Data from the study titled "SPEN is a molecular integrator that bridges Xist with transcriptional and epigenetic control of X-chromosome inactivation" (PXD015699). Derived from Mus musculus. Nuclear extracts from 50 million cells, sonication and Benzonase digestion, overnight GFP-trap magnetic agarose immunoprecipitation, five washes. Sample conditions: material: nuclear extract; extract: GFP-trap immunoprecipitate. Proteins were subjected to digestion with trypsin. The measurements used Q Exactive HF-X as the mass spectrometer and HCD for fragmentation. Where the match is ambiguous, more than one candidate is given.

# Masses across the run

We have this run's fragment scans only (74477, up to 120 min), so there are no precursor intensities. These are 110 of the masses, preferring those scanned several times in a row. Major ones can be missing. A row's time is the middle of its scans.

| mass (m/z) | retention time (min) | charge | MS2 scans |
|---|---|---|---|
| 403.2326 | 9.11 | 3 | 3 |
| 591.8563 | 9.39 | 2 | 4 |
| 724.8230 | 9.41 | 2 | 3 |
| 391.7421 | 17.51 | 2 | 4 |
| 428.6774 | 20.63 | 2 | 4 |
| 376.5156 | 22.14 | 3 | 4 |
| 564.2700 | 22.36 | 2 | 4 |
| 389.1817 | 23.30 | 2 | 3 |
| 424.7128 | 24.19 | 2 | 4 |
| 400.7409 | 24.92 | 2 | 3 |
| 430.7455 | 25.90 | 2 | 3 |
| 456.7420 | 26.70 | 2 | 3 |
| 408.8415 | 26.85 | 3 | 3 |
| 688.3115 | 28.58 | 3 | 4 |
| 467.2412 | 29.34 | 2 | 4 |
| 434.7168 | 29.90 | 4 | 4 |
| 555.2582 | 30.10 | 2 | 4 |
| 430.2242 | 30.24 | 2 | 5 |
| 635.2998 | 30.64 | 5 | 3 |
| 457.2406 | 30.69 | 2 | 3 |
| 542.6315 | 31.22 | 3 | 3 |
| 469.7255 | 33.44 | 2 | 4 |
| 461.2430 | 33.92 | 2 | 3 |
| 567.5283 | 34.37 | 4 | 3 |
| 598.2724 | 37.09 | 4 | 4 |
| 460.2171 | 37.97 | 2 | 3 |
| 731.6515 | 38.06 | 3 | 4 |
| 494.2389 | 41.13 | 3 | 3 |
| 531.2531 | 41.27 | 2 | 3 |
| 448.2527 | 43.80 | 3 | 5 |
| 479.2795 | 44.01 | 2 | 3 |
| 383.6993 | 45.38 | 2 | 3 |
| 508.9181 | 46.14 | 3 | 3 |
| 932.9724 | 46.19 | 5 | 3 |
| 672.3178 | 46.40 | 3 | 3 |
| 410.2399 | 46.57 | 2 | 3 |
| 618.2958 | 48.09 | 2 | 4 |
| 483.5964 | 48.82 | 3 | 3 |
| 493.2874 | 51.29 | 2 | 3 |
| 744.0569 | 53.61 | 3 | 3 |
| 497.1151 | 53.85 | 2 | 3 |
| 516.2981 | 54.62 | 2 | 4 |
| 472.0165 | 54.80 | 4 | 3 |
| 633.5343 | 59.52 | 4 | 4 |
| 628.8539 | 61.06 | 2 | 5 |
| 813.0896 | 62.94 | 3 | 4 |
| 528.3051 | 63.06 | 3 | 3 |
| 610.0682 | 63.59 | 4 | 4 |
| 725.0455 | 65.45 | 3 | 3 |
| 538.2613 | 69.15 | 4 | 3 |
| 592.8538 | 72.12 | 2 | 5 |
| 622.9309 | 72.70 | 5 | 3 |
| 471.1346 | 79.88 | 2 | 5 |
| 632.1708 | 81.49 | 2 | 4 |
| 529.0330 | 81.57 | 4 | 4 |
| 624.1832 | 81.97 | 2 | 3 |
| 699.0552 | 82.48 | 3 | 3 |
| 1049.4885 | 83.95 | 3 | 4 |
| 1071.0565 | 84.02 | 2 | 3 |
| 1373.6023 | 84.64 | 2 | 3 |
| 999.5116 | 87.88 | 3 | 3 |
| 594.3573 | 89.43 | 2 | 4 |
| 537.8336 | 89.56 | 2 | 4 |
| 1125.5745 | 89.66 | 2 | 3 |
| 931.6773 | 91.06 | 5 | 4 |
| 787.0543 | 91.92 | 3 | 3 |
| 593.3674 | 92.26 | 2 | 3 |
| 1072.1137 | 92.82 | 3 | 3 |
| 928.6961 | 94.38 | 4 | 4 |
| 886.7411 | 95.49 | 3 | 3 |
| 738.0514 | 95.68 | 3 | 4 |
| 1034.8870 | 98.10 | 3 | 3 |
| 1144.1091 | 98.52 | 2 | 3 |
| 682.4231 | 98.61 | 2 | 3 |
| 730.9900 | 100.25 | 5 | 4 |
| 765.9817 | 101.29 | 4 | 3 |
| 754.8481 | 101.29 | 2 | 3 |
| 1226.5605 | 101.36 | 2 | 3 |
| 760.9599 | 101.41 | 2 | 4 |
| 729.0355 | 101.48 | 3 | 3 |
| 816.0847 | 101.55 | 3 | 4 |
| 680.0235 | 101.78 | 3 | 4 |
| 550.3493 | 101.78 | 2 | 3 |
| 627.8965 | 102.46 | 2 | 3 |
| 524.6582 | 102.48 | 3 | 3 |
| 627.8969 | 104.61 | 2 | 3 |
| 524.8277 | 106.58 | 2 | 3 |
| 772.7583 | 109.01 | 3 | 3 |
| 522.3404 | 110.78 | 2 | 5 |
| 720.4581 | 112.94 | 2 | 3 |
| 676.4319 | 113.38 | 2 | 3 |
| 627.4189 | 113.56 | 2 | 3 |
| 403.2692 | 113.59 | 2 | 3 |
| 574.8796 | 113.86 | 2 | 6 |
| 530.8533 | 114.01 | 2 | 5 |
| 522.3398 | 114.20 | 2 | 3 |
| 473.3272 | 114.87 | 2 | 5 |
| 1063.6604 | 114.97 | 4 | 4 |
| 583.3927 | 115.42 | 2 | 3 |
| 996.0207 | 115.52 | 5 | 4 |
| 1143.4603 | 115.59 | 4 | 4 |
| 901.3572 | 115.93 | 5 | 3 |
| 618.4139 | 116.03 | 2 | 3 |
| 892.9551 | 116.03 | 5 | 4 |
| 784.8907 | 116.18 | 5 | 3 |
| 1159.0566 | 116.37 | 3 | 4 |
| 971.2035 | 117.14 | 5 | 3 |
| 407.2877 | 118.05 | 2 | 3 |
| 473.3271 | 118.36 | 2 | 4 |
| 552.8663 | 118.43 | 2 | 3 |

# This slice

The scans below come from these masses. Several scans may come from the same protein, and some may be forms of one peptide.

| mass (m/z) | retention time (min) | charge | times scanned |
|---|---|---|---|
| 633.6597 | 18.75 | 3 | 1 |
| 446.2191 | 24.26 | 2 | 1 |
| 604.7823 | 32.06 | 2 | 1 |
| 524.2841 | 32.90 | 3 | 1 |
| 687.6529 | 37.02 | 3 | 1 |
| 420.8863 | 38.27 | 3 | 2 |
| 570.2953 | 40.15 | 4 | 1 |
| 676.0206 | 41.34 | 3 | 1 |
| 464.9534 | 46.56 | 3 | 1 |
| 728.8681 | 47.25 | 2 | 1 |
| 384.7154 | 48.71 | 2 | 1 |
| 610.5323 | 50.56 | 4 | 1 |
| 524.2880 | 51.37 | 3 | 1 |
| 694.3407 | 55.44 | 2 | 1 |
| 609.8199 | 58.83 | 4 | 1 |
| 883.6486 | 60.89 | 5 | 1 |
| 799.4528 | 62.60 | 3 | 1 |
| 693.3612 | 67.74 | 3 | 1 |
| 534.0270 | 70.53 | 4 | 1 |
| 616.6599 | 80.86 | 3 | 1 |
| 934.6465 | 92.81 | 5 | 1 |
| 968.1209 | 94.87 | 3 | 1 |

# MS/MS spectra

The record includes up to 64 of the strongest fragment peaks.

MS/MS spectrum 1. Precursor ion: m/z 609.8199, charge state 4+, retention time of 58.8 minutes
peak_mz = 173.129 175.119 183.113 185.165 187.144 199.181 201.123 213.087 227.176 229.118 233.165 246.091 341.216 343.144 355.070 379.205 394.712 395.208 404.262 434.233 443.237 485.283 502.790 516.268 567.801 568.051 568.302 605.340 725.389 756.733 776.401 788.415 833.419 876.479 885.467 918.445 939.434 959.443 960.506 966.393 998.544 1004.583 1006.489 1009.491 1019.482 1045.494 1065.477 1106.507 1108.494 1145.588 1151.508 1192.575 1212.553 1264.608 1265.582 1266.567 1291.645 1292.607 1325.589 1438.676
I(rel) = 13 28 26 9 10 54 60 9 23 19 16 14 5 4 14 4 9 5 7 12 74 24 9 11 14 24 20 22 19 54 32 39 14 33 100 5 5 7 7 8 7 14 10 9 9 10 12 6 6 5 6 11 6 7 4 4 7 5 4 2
Candidate peptides:
* LLEEEKSTDFVFIPPEGKETK, 90%
Peaks accounted for: 199.18 -> a2 | 227.18 -> b2 | 394.71 -> y7++ | 434.23 -> y8-H2O++ | 443.24 -> y8++ | 776.40 -> b13++ | 788.42 -> y7 | 885.47 -> y8 | 998.54 -> y9 | 1145.59 -> b20++ | 1192.58 -> b10 | 1291.65 -> b11

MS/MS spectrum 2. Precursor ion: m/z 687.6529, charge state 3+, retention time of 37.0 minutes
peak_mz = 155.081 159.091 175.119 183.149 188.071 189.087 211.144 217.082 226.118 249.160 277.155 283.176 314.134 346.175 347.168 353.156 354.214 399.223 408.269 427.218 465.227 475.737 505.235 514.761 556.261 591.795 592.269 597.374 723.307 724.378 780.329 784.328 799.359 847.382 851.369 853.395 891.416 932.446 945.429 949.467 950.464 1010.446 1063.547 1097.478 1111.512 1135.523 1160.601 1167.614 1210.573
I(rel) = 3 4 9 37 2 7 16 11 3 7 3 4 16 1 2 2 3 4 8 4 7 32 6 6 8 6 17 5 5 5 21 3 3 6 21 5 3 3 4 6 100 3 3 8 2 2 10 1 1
Candidate peptides: no reliable match

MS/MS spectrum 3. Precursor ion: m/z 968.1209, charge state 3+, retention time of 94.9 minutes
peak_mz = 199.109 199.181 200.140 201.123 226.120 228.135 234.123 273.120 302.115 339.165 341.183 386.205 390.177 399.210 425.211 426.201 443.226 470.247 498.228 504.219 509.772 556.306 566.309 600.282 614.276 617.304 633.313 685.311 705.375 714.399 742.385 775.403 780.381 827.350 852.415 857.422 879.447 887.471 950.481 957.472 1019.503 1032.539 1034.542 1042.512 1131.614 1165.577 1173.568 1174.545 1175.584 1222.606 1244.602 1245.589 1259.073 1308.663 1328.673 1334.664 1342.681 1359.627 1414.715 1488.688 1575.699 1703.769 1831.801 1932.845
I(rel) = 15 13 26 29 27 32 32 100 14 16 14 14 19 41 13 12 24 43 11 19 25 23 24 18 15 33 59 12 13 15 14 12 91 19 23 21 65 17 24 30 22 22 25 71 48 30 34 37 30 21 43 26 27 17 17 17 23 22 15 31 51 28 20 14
Candidate peptides:
* SGQIGLWDLTQQSEDAMYVFYAHSR, 99%
Peaks accounted for: 273.12 -> b3 | 302.12 -> int. WD | 386.21 -> b4 | 399.21 -> y3 | 425.21 -> b5-H2O | 426.20 -> b5-NH3 | 443.23 -> b5 | 470.25 -> y4 | 556.31 -> b6 | 614.28 -> y10-NH3++ | 633.31 -> y5 | 714.40 -> a7 | 742.39 -> b7 | 780.38 -> y6 | 857.42 -> b8 | 879.45 -> y7 | 1042.51 -> y8 | 1173.57 -> y9 | 1244.60 -> y10 | 1259.07 -> y21++ | 1359.63 -> y11 | 1414.72 -> b13 | 1575.70 -> y13 | 1703.77 -> y14 | 1831.80 -> y15 | 1932.85 -> y16

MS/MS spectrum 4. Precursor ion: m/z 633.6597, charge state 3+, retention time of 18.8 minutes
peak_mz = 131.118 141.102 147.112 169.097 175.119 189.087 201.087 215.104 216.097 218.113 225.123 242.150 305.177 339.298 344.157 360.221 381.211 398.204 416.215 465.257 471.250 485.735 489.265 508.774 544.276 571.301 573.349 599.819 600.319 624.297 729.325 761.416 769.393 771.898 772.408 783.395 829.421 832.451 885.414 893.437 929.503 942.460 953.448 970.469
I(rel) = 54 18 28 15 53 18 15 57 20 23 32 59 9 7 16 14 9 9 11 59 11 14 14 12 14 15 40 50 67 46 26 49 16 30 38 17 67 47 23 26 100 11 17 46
Candidate peptides:
* LQDQRQNSPAGSKENVK, 99%
Peaks accounted for: 141.10 -> int. PA-CO | 147.11 -> y1 | 169.10 -> int. PA | 216.10 -> int. AGS | 225.12 -> b2-NH3 | 242.15 -> b2 | 360.22 -> y3 | 381.21 -> y7++ | 465.26 -> y9++ | 471.25 -> y4-H2O | 485.74 -> b8++ | 489.27 -> y4 | 508.77 -> y10++ | 761.42 -> y7 | 769.39 -> b6 | 771.90 -> y14++ | 829.42 -> y15++ | 832.45 -> y8 | 893.44 -> y16++ | 929.50 -> y9 | 953.45 -> b8-NH3 | 970.47 -> b8

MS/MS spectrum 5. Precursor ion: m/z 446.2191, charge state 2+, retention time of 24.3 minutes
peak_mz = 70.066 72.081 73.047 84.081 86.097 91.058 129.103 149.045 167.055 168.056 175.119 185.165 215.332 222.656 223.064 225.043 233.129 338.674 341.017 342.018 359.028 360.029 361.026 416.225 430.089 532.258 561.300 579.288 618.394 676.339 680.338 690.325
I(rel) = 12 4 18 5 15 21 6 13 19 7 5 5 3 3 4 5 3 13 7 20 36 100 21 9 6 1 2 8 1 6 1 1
Candidate peptides:
* GASPYGSPR, 90%
Peaks accounted for: 70.07 -> P immonium | 175.12 -> y1 | 338.67 -> y6++ | 416.23 -> y4 | 579.29 -> y5 | 676.34 -> y6

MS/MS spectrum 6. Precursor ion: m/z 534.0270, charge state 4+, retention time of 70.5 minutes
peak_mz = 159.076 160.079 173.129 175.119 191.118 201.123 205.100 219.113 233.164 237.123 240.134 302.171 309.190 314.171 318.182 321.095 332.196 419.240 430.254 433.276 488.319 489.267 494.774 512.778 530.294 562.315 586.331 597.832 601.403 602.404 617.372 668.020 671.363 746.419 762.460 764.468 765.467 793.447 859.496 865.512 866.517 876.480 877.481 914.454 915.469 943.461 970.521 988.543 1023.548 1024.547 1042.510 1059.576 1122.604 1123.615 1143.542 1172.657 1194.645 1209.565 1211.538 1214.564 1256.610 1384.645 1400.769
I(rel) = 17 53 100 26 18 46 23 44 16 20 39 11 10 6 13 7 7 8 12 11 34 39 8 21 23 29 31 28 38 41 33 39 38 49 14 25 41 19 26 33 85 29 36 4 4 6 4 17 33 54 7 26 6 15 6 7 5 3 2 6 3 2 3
Candidate peptides:
* MTGEEGKEVIAEIEKNLSR, 99%
Peaks accounted for: 175.12 -> y1 | 205.10 -> a2 | 309.19 -> y5++ | 314.17 -> int. IAE | 430.25 -> y7++ | 494.77 -> y8++ | 530.29 -> y9++ | 617.37 -> y5 | 668.02 -> y18+++ | 746.42 -> y6 | 793.45 -> y14++ | 859.50 -> y7 | 970.52 -> y8-H2O | 988.54 -> y8 | 1059.58 -> y9 | 1172.66 -> y10 | 1400.77 -> y12

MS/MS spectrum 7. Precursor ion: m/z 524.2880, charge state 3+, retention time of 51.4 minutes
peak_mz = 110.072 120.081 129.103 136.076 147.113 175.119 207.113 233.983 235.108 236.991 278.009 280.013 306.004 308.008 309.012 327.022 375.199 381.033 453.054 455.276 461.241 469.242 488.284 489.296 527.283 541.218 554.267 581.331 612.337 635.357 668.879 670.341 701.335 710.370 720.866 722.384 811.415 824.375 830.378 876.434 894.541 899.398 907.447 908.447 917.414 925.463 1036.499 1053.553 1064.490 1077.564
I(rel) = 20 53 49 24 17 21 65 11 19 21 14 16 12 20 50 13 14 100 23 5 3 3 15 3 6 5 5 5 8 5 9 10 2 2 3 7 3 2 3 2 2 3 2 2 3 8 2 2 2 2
Candidate peptides:
* SFIGLKNTESYAIK, 99%
Peaks accounted for: 120.08 -> F immonium | 129.10 -> y1-H2O | 136.08 -> Y immonium | 147.11 -> y1 | 207.11 -> a2 | 235.11 -> b2 | 527.28 -> y9++ | 581.33 -> y5 | 612.34 -> y11++ | 668.88 -> y12++ | 710.37 -> y6 | 811.42 -> y7 | 907.45 -> y8-H2O | 908.45 -> y8-NH3 | 925.46 -> y8 | 1053.55 -> y9 | 1077.56 -> b10

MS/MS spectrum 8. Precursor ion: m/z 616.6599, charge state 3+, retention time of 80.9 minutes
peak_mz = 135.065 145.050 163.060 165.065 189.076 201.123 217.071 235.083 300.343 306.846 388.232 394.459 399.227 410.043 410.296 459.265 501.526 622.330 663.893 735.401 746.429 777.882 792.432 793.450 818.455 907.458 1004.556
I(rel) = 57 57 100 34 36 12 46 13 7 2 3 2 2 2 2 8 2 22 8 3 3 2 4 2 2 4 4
Candidate peptides:
* GLPQPTISFDGIYANVR, 90%
Peaks accounted for: 388.23 -> y3 | 459.27 -> y4 | 622.33 -> y5 | 735.40 -> y6 | 792.43 -> y7 | 907.46 -> y8

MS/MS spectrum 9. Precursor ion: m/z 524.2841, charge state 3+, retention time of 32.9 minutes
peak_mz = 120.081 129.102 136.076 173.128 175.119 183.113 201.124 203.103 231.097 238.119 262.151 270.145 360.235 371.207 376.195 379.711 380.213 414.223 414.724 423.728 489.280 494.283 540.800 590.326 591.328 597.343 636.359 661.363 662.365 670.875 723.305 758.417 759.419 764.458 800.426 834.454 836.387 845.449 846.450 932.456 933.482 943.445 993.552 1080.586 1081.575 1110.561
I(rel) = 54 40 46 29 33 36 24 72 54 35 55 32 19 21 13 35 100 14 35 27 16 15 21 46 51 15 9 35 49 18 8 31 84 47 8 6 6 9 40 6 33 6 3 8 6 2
Candidate peptides:
* TEFLSTQPHNLRK, 80%
Peaks accounted for: 120.08 -> F immonium | 129.10 -> y1-H2O | 203.10 -> a2 | 231.10 -> b2 | 540.80 -> y9++ | 597.34 -> y10++ | 662.37 -> y11-NH3++ | 670.88 -> y11++ | 764.46 -> y6 | 993.55 -> y8 | 1080.59 -> y9
Likely co-fragmented peptide: LSSPATLNSR (2+, m/z 523.29): 175.12 -> y1 | 201.12 -> b2 | 262.15 -> y2 | 376.20 -> y3 | 489.28 -> y4 | 590.33 -> y5 | 661.36 -> y6 | 758.42 -> y7 | 845.45 -> y8

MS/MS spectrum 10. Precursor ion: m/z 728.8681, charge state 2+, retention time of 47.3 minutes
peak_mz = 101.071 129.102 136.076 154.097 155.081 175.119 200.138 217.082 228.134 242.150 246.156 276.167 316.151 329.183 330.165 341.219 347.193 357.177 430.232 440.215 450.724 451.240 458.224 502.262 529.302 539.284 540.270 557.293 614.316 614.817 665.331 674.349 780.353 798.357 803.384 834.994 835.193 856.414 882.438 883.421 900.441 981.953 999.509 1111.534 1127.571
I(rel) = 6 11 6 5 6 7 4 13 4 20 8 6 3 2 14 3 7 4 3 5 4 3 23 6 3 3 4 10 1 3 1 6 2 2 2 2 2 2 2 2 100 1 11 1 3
Candidate peptides:
* TDLQVPETAPETR, 99%
Peaks accounted for: 101.07 -> Q immonium | 175.12 -> y1 | 200.14 -> int. QV-CO | 217.08 -> b2 | 228.13 -> int. QV | 242.15 -> int. LQ | 276.17 -> y2 | 330.17 -> b3 | 341.22 -> int. LQV | 357.18 -> int. DLQ | 430.23 -> a4 | 440.22 -> b4-H2O | 450.72 -> y8++ | 458.22 -> b4 | 502.26 -> y4 | 539.28 -> b5-H2O | 540.27 -> b5-NH3 | 557.29 -> b5 | 674.35 -> y6 | 803.38 -> y7 | 882.44 -> y8-H2O | 883.42 -> y8-NH3 | 900.44 -> y8 | 999.51 -> y9 | 1127.57 -> y10

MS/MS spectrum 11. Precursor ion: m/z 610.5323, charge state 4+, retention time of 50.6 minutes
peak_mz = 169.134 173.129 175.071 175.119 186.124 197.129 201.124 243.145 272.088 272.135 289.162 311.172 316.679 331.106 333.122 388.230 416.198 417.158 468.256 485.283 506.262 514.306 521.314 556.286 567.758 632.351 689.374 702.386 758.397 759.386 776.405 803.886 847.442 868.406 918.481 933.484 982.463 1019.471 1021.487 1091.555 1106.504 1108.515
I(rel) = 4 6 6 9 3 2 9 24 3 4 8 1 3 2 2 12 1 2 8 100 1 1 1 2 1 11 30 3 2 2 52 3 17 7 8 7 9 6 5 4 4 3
Candidate peptides:
* SSDSVDIEEQEEKKAEEEVMK, 90%
Peaks accounted for: 175.07 -> b2 | 272.09 -> b3-H2O | 506.26 -> y4 | 803.89 -> y13++ | 868.41 -> y14++ | 982.46 -> y16++

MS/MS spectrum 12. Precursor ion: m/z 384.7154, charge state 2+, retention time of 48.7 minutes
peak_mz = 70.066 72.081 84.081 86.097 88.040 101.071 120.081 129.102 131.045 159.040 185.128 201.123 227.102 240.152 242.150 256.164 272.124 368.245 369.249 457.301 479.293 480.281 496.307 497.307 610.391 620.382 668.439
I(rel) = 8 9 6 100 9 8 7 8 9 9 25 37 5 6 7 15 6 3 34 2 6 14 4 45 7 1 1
Candidate peptides:
* SLTPNAR(+10), 95%
Peaks accounted for: 70.07 -> P immonium | 86.10 -> L/I immonium | 185.13 -> y1 | 201.12 -> b2 | 256.16 -> y2

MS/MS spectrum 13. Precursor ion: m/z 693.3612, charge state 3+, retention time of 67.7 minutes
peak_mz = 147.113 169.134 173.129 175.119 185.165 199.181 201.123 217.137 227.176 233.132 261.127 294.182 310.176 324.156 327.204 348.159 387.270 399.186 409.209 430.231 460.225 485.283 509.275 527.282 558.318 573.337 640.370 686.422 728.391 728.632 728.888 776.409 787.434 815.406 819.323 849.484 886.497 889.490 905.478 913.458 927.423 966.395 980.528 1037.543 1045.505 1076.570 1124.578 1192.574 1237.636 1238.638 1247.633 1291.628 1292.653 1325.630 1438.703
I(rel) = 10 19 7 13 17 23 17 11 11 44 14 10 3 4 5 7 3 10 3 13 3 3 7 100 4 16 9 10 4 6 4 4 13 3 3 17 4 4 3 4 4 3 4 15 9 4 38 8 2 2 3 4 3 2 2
Compared with scan 1, this peptide measures about 358.19 Da lighter. Recurring here: scan 1's b2, b10, b11 and b13++. Shifted by that mass: that scan's y7 to 430.23 (y4 here), y8 to 527.28 (y5 here), y9 to 640.37 (y6 here).
Candidate peptides:
* LLEEEKSTDFVFIPPEGK, 90%
Peaks accounted for: 147.11 -> y1 | 199.18 -> a2 | 227.18 -> b2 | 324.16 -> int. PPE | 430.23 -> y4 | 509.28 -> y5-H2O | 527.28 -> y5 | 640.37 -> y6 | 776.41 -> b13++ | 787.43 -> y7 | 886.50 -> y8 | 913.46 -> b8-NH3 | 1045.51 -> b9 | 1192.57 -> b10 | 1291.63 -> b11 | 1438.70 -> b12

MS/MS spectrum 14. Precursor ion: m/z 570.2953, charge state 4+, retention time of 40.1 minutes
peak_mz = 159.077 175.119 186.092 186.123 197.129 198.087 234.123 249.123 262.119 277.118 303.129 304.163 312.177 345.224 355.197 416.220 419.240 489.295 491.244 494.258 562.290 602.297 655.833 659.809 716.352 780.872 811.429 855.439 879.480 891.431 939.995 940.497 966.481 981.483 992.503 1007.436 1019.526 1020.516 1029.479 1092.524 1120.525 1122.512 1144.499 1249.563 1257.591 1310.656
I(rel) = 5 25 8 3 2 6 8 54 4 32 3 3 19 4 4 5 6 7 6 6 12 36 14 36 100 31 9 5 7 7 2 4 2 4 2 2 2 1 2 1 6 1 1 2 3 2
Candidate peptides:
* GSASPGLSPLTPGHKGASPYGSPR, 90%
Peaks accounted for: 175.12 -> y1 | 198.09 -> b3-H2O | 303.13 -> b4 | 416.22 -> y4 | 655.83 -> y13++ | 811.43 -> y16++ | 891.43 -> y9 | 940.00 -> y19++ | 940.50 -> y19++ 13C | 1019.53 -> y10 | 1310.66 -> y13

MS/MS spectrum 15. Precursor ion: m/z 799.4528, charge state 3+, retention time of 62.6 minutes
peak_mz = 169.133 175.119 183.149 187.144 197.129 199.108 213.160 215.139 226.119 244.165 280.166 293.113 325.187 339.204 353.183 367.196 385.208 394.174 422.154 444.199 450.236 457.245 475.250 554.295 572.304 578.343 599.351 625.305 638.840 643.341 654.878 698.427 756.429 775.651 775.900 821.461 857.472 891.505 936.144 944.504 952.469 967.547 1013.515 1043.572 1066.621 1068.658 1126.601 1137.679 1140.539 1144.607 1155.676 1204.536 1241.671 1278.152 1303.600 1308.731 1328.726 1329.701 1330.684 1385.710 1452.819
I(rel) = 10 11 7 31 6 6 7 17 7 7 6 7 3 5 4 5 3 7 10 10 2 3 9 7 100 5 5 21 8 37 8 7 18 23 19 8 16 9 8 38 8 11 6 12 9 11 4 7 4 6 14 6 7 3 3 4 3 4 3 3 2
Candidate peptides:
* TLLDRVKLESPTVSTLAPPSSGK, 99%
Peaks accounted for: 187.14 -> a2 | 197.13 -> b2-H2O | 199.11 -> int. PT | 215.14 -> b2 | 353.18 -> int. APPS | 385.21 -> int. SPTV | 457.25 -> y5-H2O | 475.25 -> y5 | 554.30 -> y6-H2O | 572.30 -> y6 | 578.34 -> b10++ | 599.35 -> b5 | 643.34 -> y7 | 698.43 -> b6 | 756.43 -> y8 | 857.47 -> y9 | 944.50 -> y10 | 1043.57 -> y11 | 1126.60 -> y12-H2O | 1155.68 -> b10 | 1241.67 -> y13

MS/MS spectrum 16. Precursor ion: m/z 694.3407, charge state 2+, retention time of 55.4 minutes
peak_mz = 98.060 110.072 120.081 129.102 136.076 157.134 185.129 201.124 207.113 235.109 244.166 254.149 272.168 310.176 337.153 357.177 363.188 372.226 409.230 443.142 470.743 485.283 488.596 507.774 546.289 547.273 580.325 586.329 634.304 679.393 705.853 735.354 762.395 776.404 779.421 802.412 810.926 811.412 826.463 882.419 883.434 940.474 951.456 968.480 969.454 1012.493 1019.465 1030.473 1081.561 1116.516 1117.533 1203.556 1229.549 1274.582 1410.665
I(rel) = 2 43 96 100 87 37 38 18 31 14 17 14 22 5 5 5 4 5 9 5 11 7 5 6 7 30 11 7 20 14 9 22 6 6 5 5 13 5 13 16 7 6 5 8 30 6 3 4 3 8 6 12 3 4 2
Candidate peptides:
* LASFSFTSPSESK, 99%
Peaks accounted for: 120.08 -> F immonium | 129.10 -> y1-H2O | 157.13 -> a2 | 185.13 -> b2 | 244.17 -> a3 | 254.15 -> b3-H2O | 363.19 -> y3 | 547.27 -> y5 | 634.30 -> y6 | 735.35 -> y7 | 882.42 -> y8 | 969.45 -> y9 | 1116.52 -> y10 | 1203.56 -> y11 | 1274.58 -> y12

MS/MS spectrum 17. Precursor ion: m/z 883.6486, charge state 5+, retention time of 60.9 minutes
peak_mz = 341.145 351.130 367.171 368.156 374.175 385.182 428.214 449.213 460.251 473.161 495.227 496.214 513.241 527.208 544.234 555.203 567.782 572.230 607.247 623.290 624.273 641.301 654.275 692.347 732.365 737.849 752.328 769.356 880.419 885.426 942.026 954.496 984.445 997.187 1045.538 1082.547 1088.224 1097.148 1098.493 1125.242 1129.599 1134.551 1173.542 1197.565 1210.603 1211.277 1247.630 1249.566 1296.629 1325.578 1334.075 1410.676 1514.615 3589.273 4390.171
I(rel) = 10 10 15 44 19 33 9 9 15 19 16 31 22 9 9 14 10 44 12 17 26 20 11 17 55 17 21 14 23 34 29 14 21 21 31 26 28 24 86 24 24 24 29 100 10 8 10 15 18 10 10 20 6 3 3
Candidate peptides:
* QQQQQQQQQQQQQQQHVTSWPGKQVETLRLWEEAVK, 60%
Peaks accounted for: 367.17 -> b3-H2O | 368.16 -> b3-NH3 | 385.18 -> b3 | 495.23 -> b4-H2O | 496.21 -> b4-NH3 | 513.24 -> b4 | 623.29 -> b5-H2O | 624.27 -> b5-NH3 | 641.30 -> b5 | 752.33 -> b6-NH3 | 769.36 -> b6 | 942.03 -> y16++ | 1173.54 -> b19++

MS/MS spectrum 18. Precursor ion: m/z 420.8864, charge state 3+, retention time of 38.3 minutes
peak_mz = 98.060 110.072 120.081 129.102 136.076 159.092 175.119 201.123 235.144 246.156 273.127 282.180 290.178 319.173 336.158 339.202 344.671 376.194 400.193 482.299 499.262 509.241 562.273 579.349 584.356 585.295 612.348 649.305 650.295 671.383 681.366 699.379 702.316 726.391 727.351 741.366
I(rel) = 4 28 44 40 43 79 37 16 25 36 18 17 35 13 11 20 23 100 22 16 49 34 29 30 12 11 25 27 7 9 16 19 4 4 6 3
Candidate peptides:
* NREVLSWGSGR, 99%
Peaks accounted for: 159.09 -> W immonium | 175.12 -> y1 | 201.12 -> int. LS | 273.13 -> y5-NH3++ | 319.17 -> y3 | 376.19 -> y4 | 400.19 -> b3 | 499.26 -> b4 | 562.27 -> y5 | 584.36 -> a5 | 612.35 -> b5 | 649.31 -> y6 | 671.38 -> a6 | 681.37 -> b6-H2O | 699.38 -> b6

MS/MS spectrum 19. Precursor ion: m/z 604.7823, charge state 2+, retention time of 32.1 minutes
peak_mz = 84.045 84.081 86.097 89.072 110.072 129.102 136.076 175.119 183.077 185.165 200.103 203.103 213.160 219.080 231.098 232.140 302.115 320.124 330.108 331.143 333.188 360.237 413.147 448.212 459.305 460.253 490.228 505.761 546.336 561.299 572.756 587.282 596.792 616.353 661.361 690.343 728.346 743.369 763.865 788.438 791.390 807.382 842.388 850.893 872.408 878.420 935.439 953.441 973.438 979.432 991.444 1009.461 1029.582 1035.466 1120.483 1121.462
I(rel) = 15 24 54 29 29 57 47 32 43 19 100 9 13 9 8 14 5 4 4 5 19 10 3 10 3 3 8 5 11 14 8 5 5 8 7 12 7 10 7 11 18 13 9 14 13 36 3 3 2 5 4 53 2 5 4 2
Candidate peptides:
* AQMSTEIDSAR, 99%
Peaks accounted for: 84.05 -> E-H2O immonium | 86.10 -> L/I immonium | 175.12 -> y1 | 183.08 -> b2-NH3 | 200.10 -> b2 | 203.10 -> int. TE-CO | 219.08 -> int. MS | 231.10 -> int. TE | 331.14 -> b3 | 333.19 -> y3 | 448.21 -> y4 | 561.30 -> y5 | 690.34 -> y6 | 791.39 -> y7 | 878.42 -> y8 | 991.44 -> y9-H2O | 1009.46 -> y9

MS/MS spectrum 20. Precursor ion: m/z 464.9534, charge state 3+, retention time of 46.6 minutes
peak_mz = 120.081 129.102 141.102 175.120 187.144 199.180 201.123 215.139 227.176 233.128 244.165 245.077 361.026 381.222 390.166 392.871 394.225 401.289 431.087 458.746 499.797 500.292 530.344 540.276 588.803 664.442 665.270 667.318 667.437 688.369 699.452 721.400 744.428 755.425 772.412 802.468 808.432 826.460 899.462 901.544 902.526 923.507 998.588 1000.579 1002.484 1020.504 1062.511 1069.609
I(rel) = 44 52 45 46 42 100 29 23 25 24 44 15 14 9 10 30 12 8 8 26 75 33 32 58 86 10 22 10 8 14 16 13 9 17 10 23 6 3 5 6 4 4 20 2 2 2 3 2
Candidate peptides:
* LLPAPVSKETLPK, 99%
Peaks accounted for: 129.10 -> y1-H2O | 199.18 -> a2 | 227.18 -> b2 | 244.17 -> y2 | 499.80 -> y9++ | 802.47 -> y7 | 998.59 -> y9

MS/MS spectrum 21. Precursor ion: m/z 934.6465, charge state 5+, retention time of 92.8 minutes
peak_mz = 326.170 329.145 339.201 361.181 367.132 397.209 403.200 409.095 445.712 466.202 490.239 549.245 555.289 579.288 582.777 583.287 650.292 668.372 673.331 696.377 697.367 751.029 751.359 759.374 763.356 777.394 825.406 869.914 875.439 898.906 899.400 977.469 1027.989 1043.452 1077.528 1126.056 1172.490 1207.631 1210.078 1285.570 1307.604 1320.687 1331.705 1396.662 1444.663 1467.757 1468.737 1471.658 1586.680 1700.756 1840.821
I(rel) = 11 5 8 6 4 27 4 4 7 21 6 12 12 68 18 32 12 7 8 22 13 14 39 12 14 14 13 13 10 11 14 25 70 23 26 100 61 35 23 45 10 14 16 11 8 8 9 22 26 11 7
Candidate peptides:
* HNDVIPTMAQGVTEYKESFGVDPVTSQNVQYFLDRFYMSR, 90%
Peaks accounted for: 329.15 -> int. NDV | 367.13 -> b3 | 445.71 -> b8-H2O++ | 466.20 -> b4 | 490.24 -> b9++ | 579.29 -> b5 | 582.78 -> b11++ | 751.03 -> y18+++ | 759.37 -> b7-H2O | 763.36 -> y11++ | 777.39 -> b7 | 869.91 -> y13++ | 977.47 -> y15++ | 1027.99 -> y16++ | 1077.53 -> y17++ | 1126.06 -> y18++ | 1210.08 -> b22++

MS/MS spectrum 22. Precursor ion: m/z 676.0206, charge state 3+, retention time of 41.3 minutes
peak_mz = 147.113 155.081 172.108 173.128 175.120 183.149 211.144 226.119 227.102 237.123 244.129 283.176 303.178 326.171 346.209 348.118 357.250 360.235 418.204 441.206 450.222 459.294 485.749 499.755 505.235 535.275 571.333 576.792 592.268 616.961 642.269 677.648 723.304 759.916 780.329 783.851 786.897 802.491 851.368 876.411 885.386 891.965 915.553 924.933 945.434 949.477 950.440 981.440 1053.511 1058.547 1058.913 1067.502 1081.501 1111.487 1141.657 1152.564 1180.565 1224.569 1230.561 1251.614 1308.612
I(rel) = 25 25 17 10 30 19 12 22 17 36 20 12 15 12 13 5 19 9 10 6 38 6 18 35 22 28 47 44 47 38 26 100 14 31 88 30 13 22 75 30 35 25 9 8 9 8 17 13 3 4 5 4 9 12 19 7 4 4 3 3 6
Candidate peptides:
* KDPLDSNDPEITKNIAQK, 99%
Peaks accounted for: 147.11 -> y1 | 226.12 -> b2-H2O | 227.10 -> b2-NH3 | 244.13 -> b2 | 326.17 -> int. DPL | 346.21 -> y3 | 459.29 -> y4 | 571.33 -> y10++ | 642.27 -> int. PLDSND | 786.90 -> y14++ | 885.39 -> b8 | 891.97 -> y16++ | 915.55 -> y8 | 949.48 -> y17++ | 1111.49 -> b10 | 1141.66 -> y10 | 1224.57 -> b11 | 1308.61 -> b12-NH3

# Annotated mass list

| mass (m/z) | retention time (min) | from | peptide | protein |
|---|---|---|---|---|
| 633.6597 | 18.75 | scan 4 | LQDQRQNSPAGSKENVK | Atxn2 |
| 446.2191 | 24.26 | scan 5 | GASPYGSPR | Rif1 |
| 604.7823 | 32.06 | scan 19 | AQMSTEIDSAR | Rif1 |
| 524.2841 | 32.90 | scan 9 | TEFLSTQPHNLRK (uncertain) | Orc2, if the peptide is right |
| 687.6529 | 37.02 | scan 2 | unknown | - |
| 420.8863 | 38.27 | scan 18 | NREVLSWGSGR | Atxn2 |
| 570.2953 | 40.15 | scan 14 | GSASPGLSPLTPGHKGASPYGSPR | Rif1 |
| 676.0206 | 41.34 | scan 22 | KDPLDSNDPEITKNIAQK | Orc2 |
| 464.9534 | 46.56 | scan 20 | LLPAPVSKETLPK | Orc2 |
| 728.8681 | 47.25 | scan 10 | TDLQVPETAPETR | Rif1 |
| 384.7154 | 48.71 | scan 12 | SLTPNAR(+10) | Orc2 |
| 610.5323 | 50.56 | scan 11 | SSDSVDIEEQEEKKAEEEVMK | Rif1 |
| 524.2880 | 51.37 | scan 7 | SFIGLKNTESYAIK | Rif1 |
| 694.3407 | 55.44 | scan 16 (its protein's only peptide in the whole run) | LASFSFTSPSESK | Mcm9 (rests on one peptide) |
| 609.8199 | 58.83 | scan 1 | LLEEEKSTDFVFIPPEGKETK | Rif1 |
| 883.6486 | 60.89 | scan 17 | QQQQQQQQQQQQQQQHVTSWPGKQVETLRLWEEAVK (uncertain) | Vezf1, if the peptide is right |
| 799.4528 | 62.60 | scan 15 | TLLDRVKLESPTVSTLAPPSSGK | Pycr2 |
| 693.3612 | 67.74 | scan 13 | LLEEEKSTDFVFIPPEGK | Rif1 |
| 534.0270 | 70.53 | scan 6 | MTGEEGKEVIAEIEKNLSR | Rif1 |
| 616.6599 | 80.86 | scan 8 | GLPQPTISFDGIYANVR | Atxn2 |
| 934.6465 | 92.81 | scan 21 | HNDVIPTMAQGVTEYKESFGVDPVTSQNVQYFLDRFYMSR | Pdk1 |
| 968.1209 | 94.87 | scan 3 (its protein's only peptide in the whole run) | SGQIGLWDLTQQSEDAMYVFYAHSR | Wdr76 (rests on one peptide) |

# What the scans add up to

- Scans 1, 5, 6, 7, 10, 11, 13, 14 and 19: 9 peptides of Telomere-associated protein RIF1 (Rif1, Q6PR54). These scans cover residues 37-55, 384-407, 1037-1057, 1562-1582, 1719-1732, 1739-1751 and 1980-1990 of its 2419 residues.
- Scans 4, 8 and 18: 3 peptides of Ataxin-2 (Atxn2, O70305). These scans cover residues 221-237, 469-479 and 720-736 of its 1285 residues.
- Scans 12, 20 and 22: 3 peptides of Origin recognition complex subunit 2 (Orc2, Q60862). These scans cover residues 120-137, 216-228 and 482-488 of its 576 residues. Scan 9 may belong here too.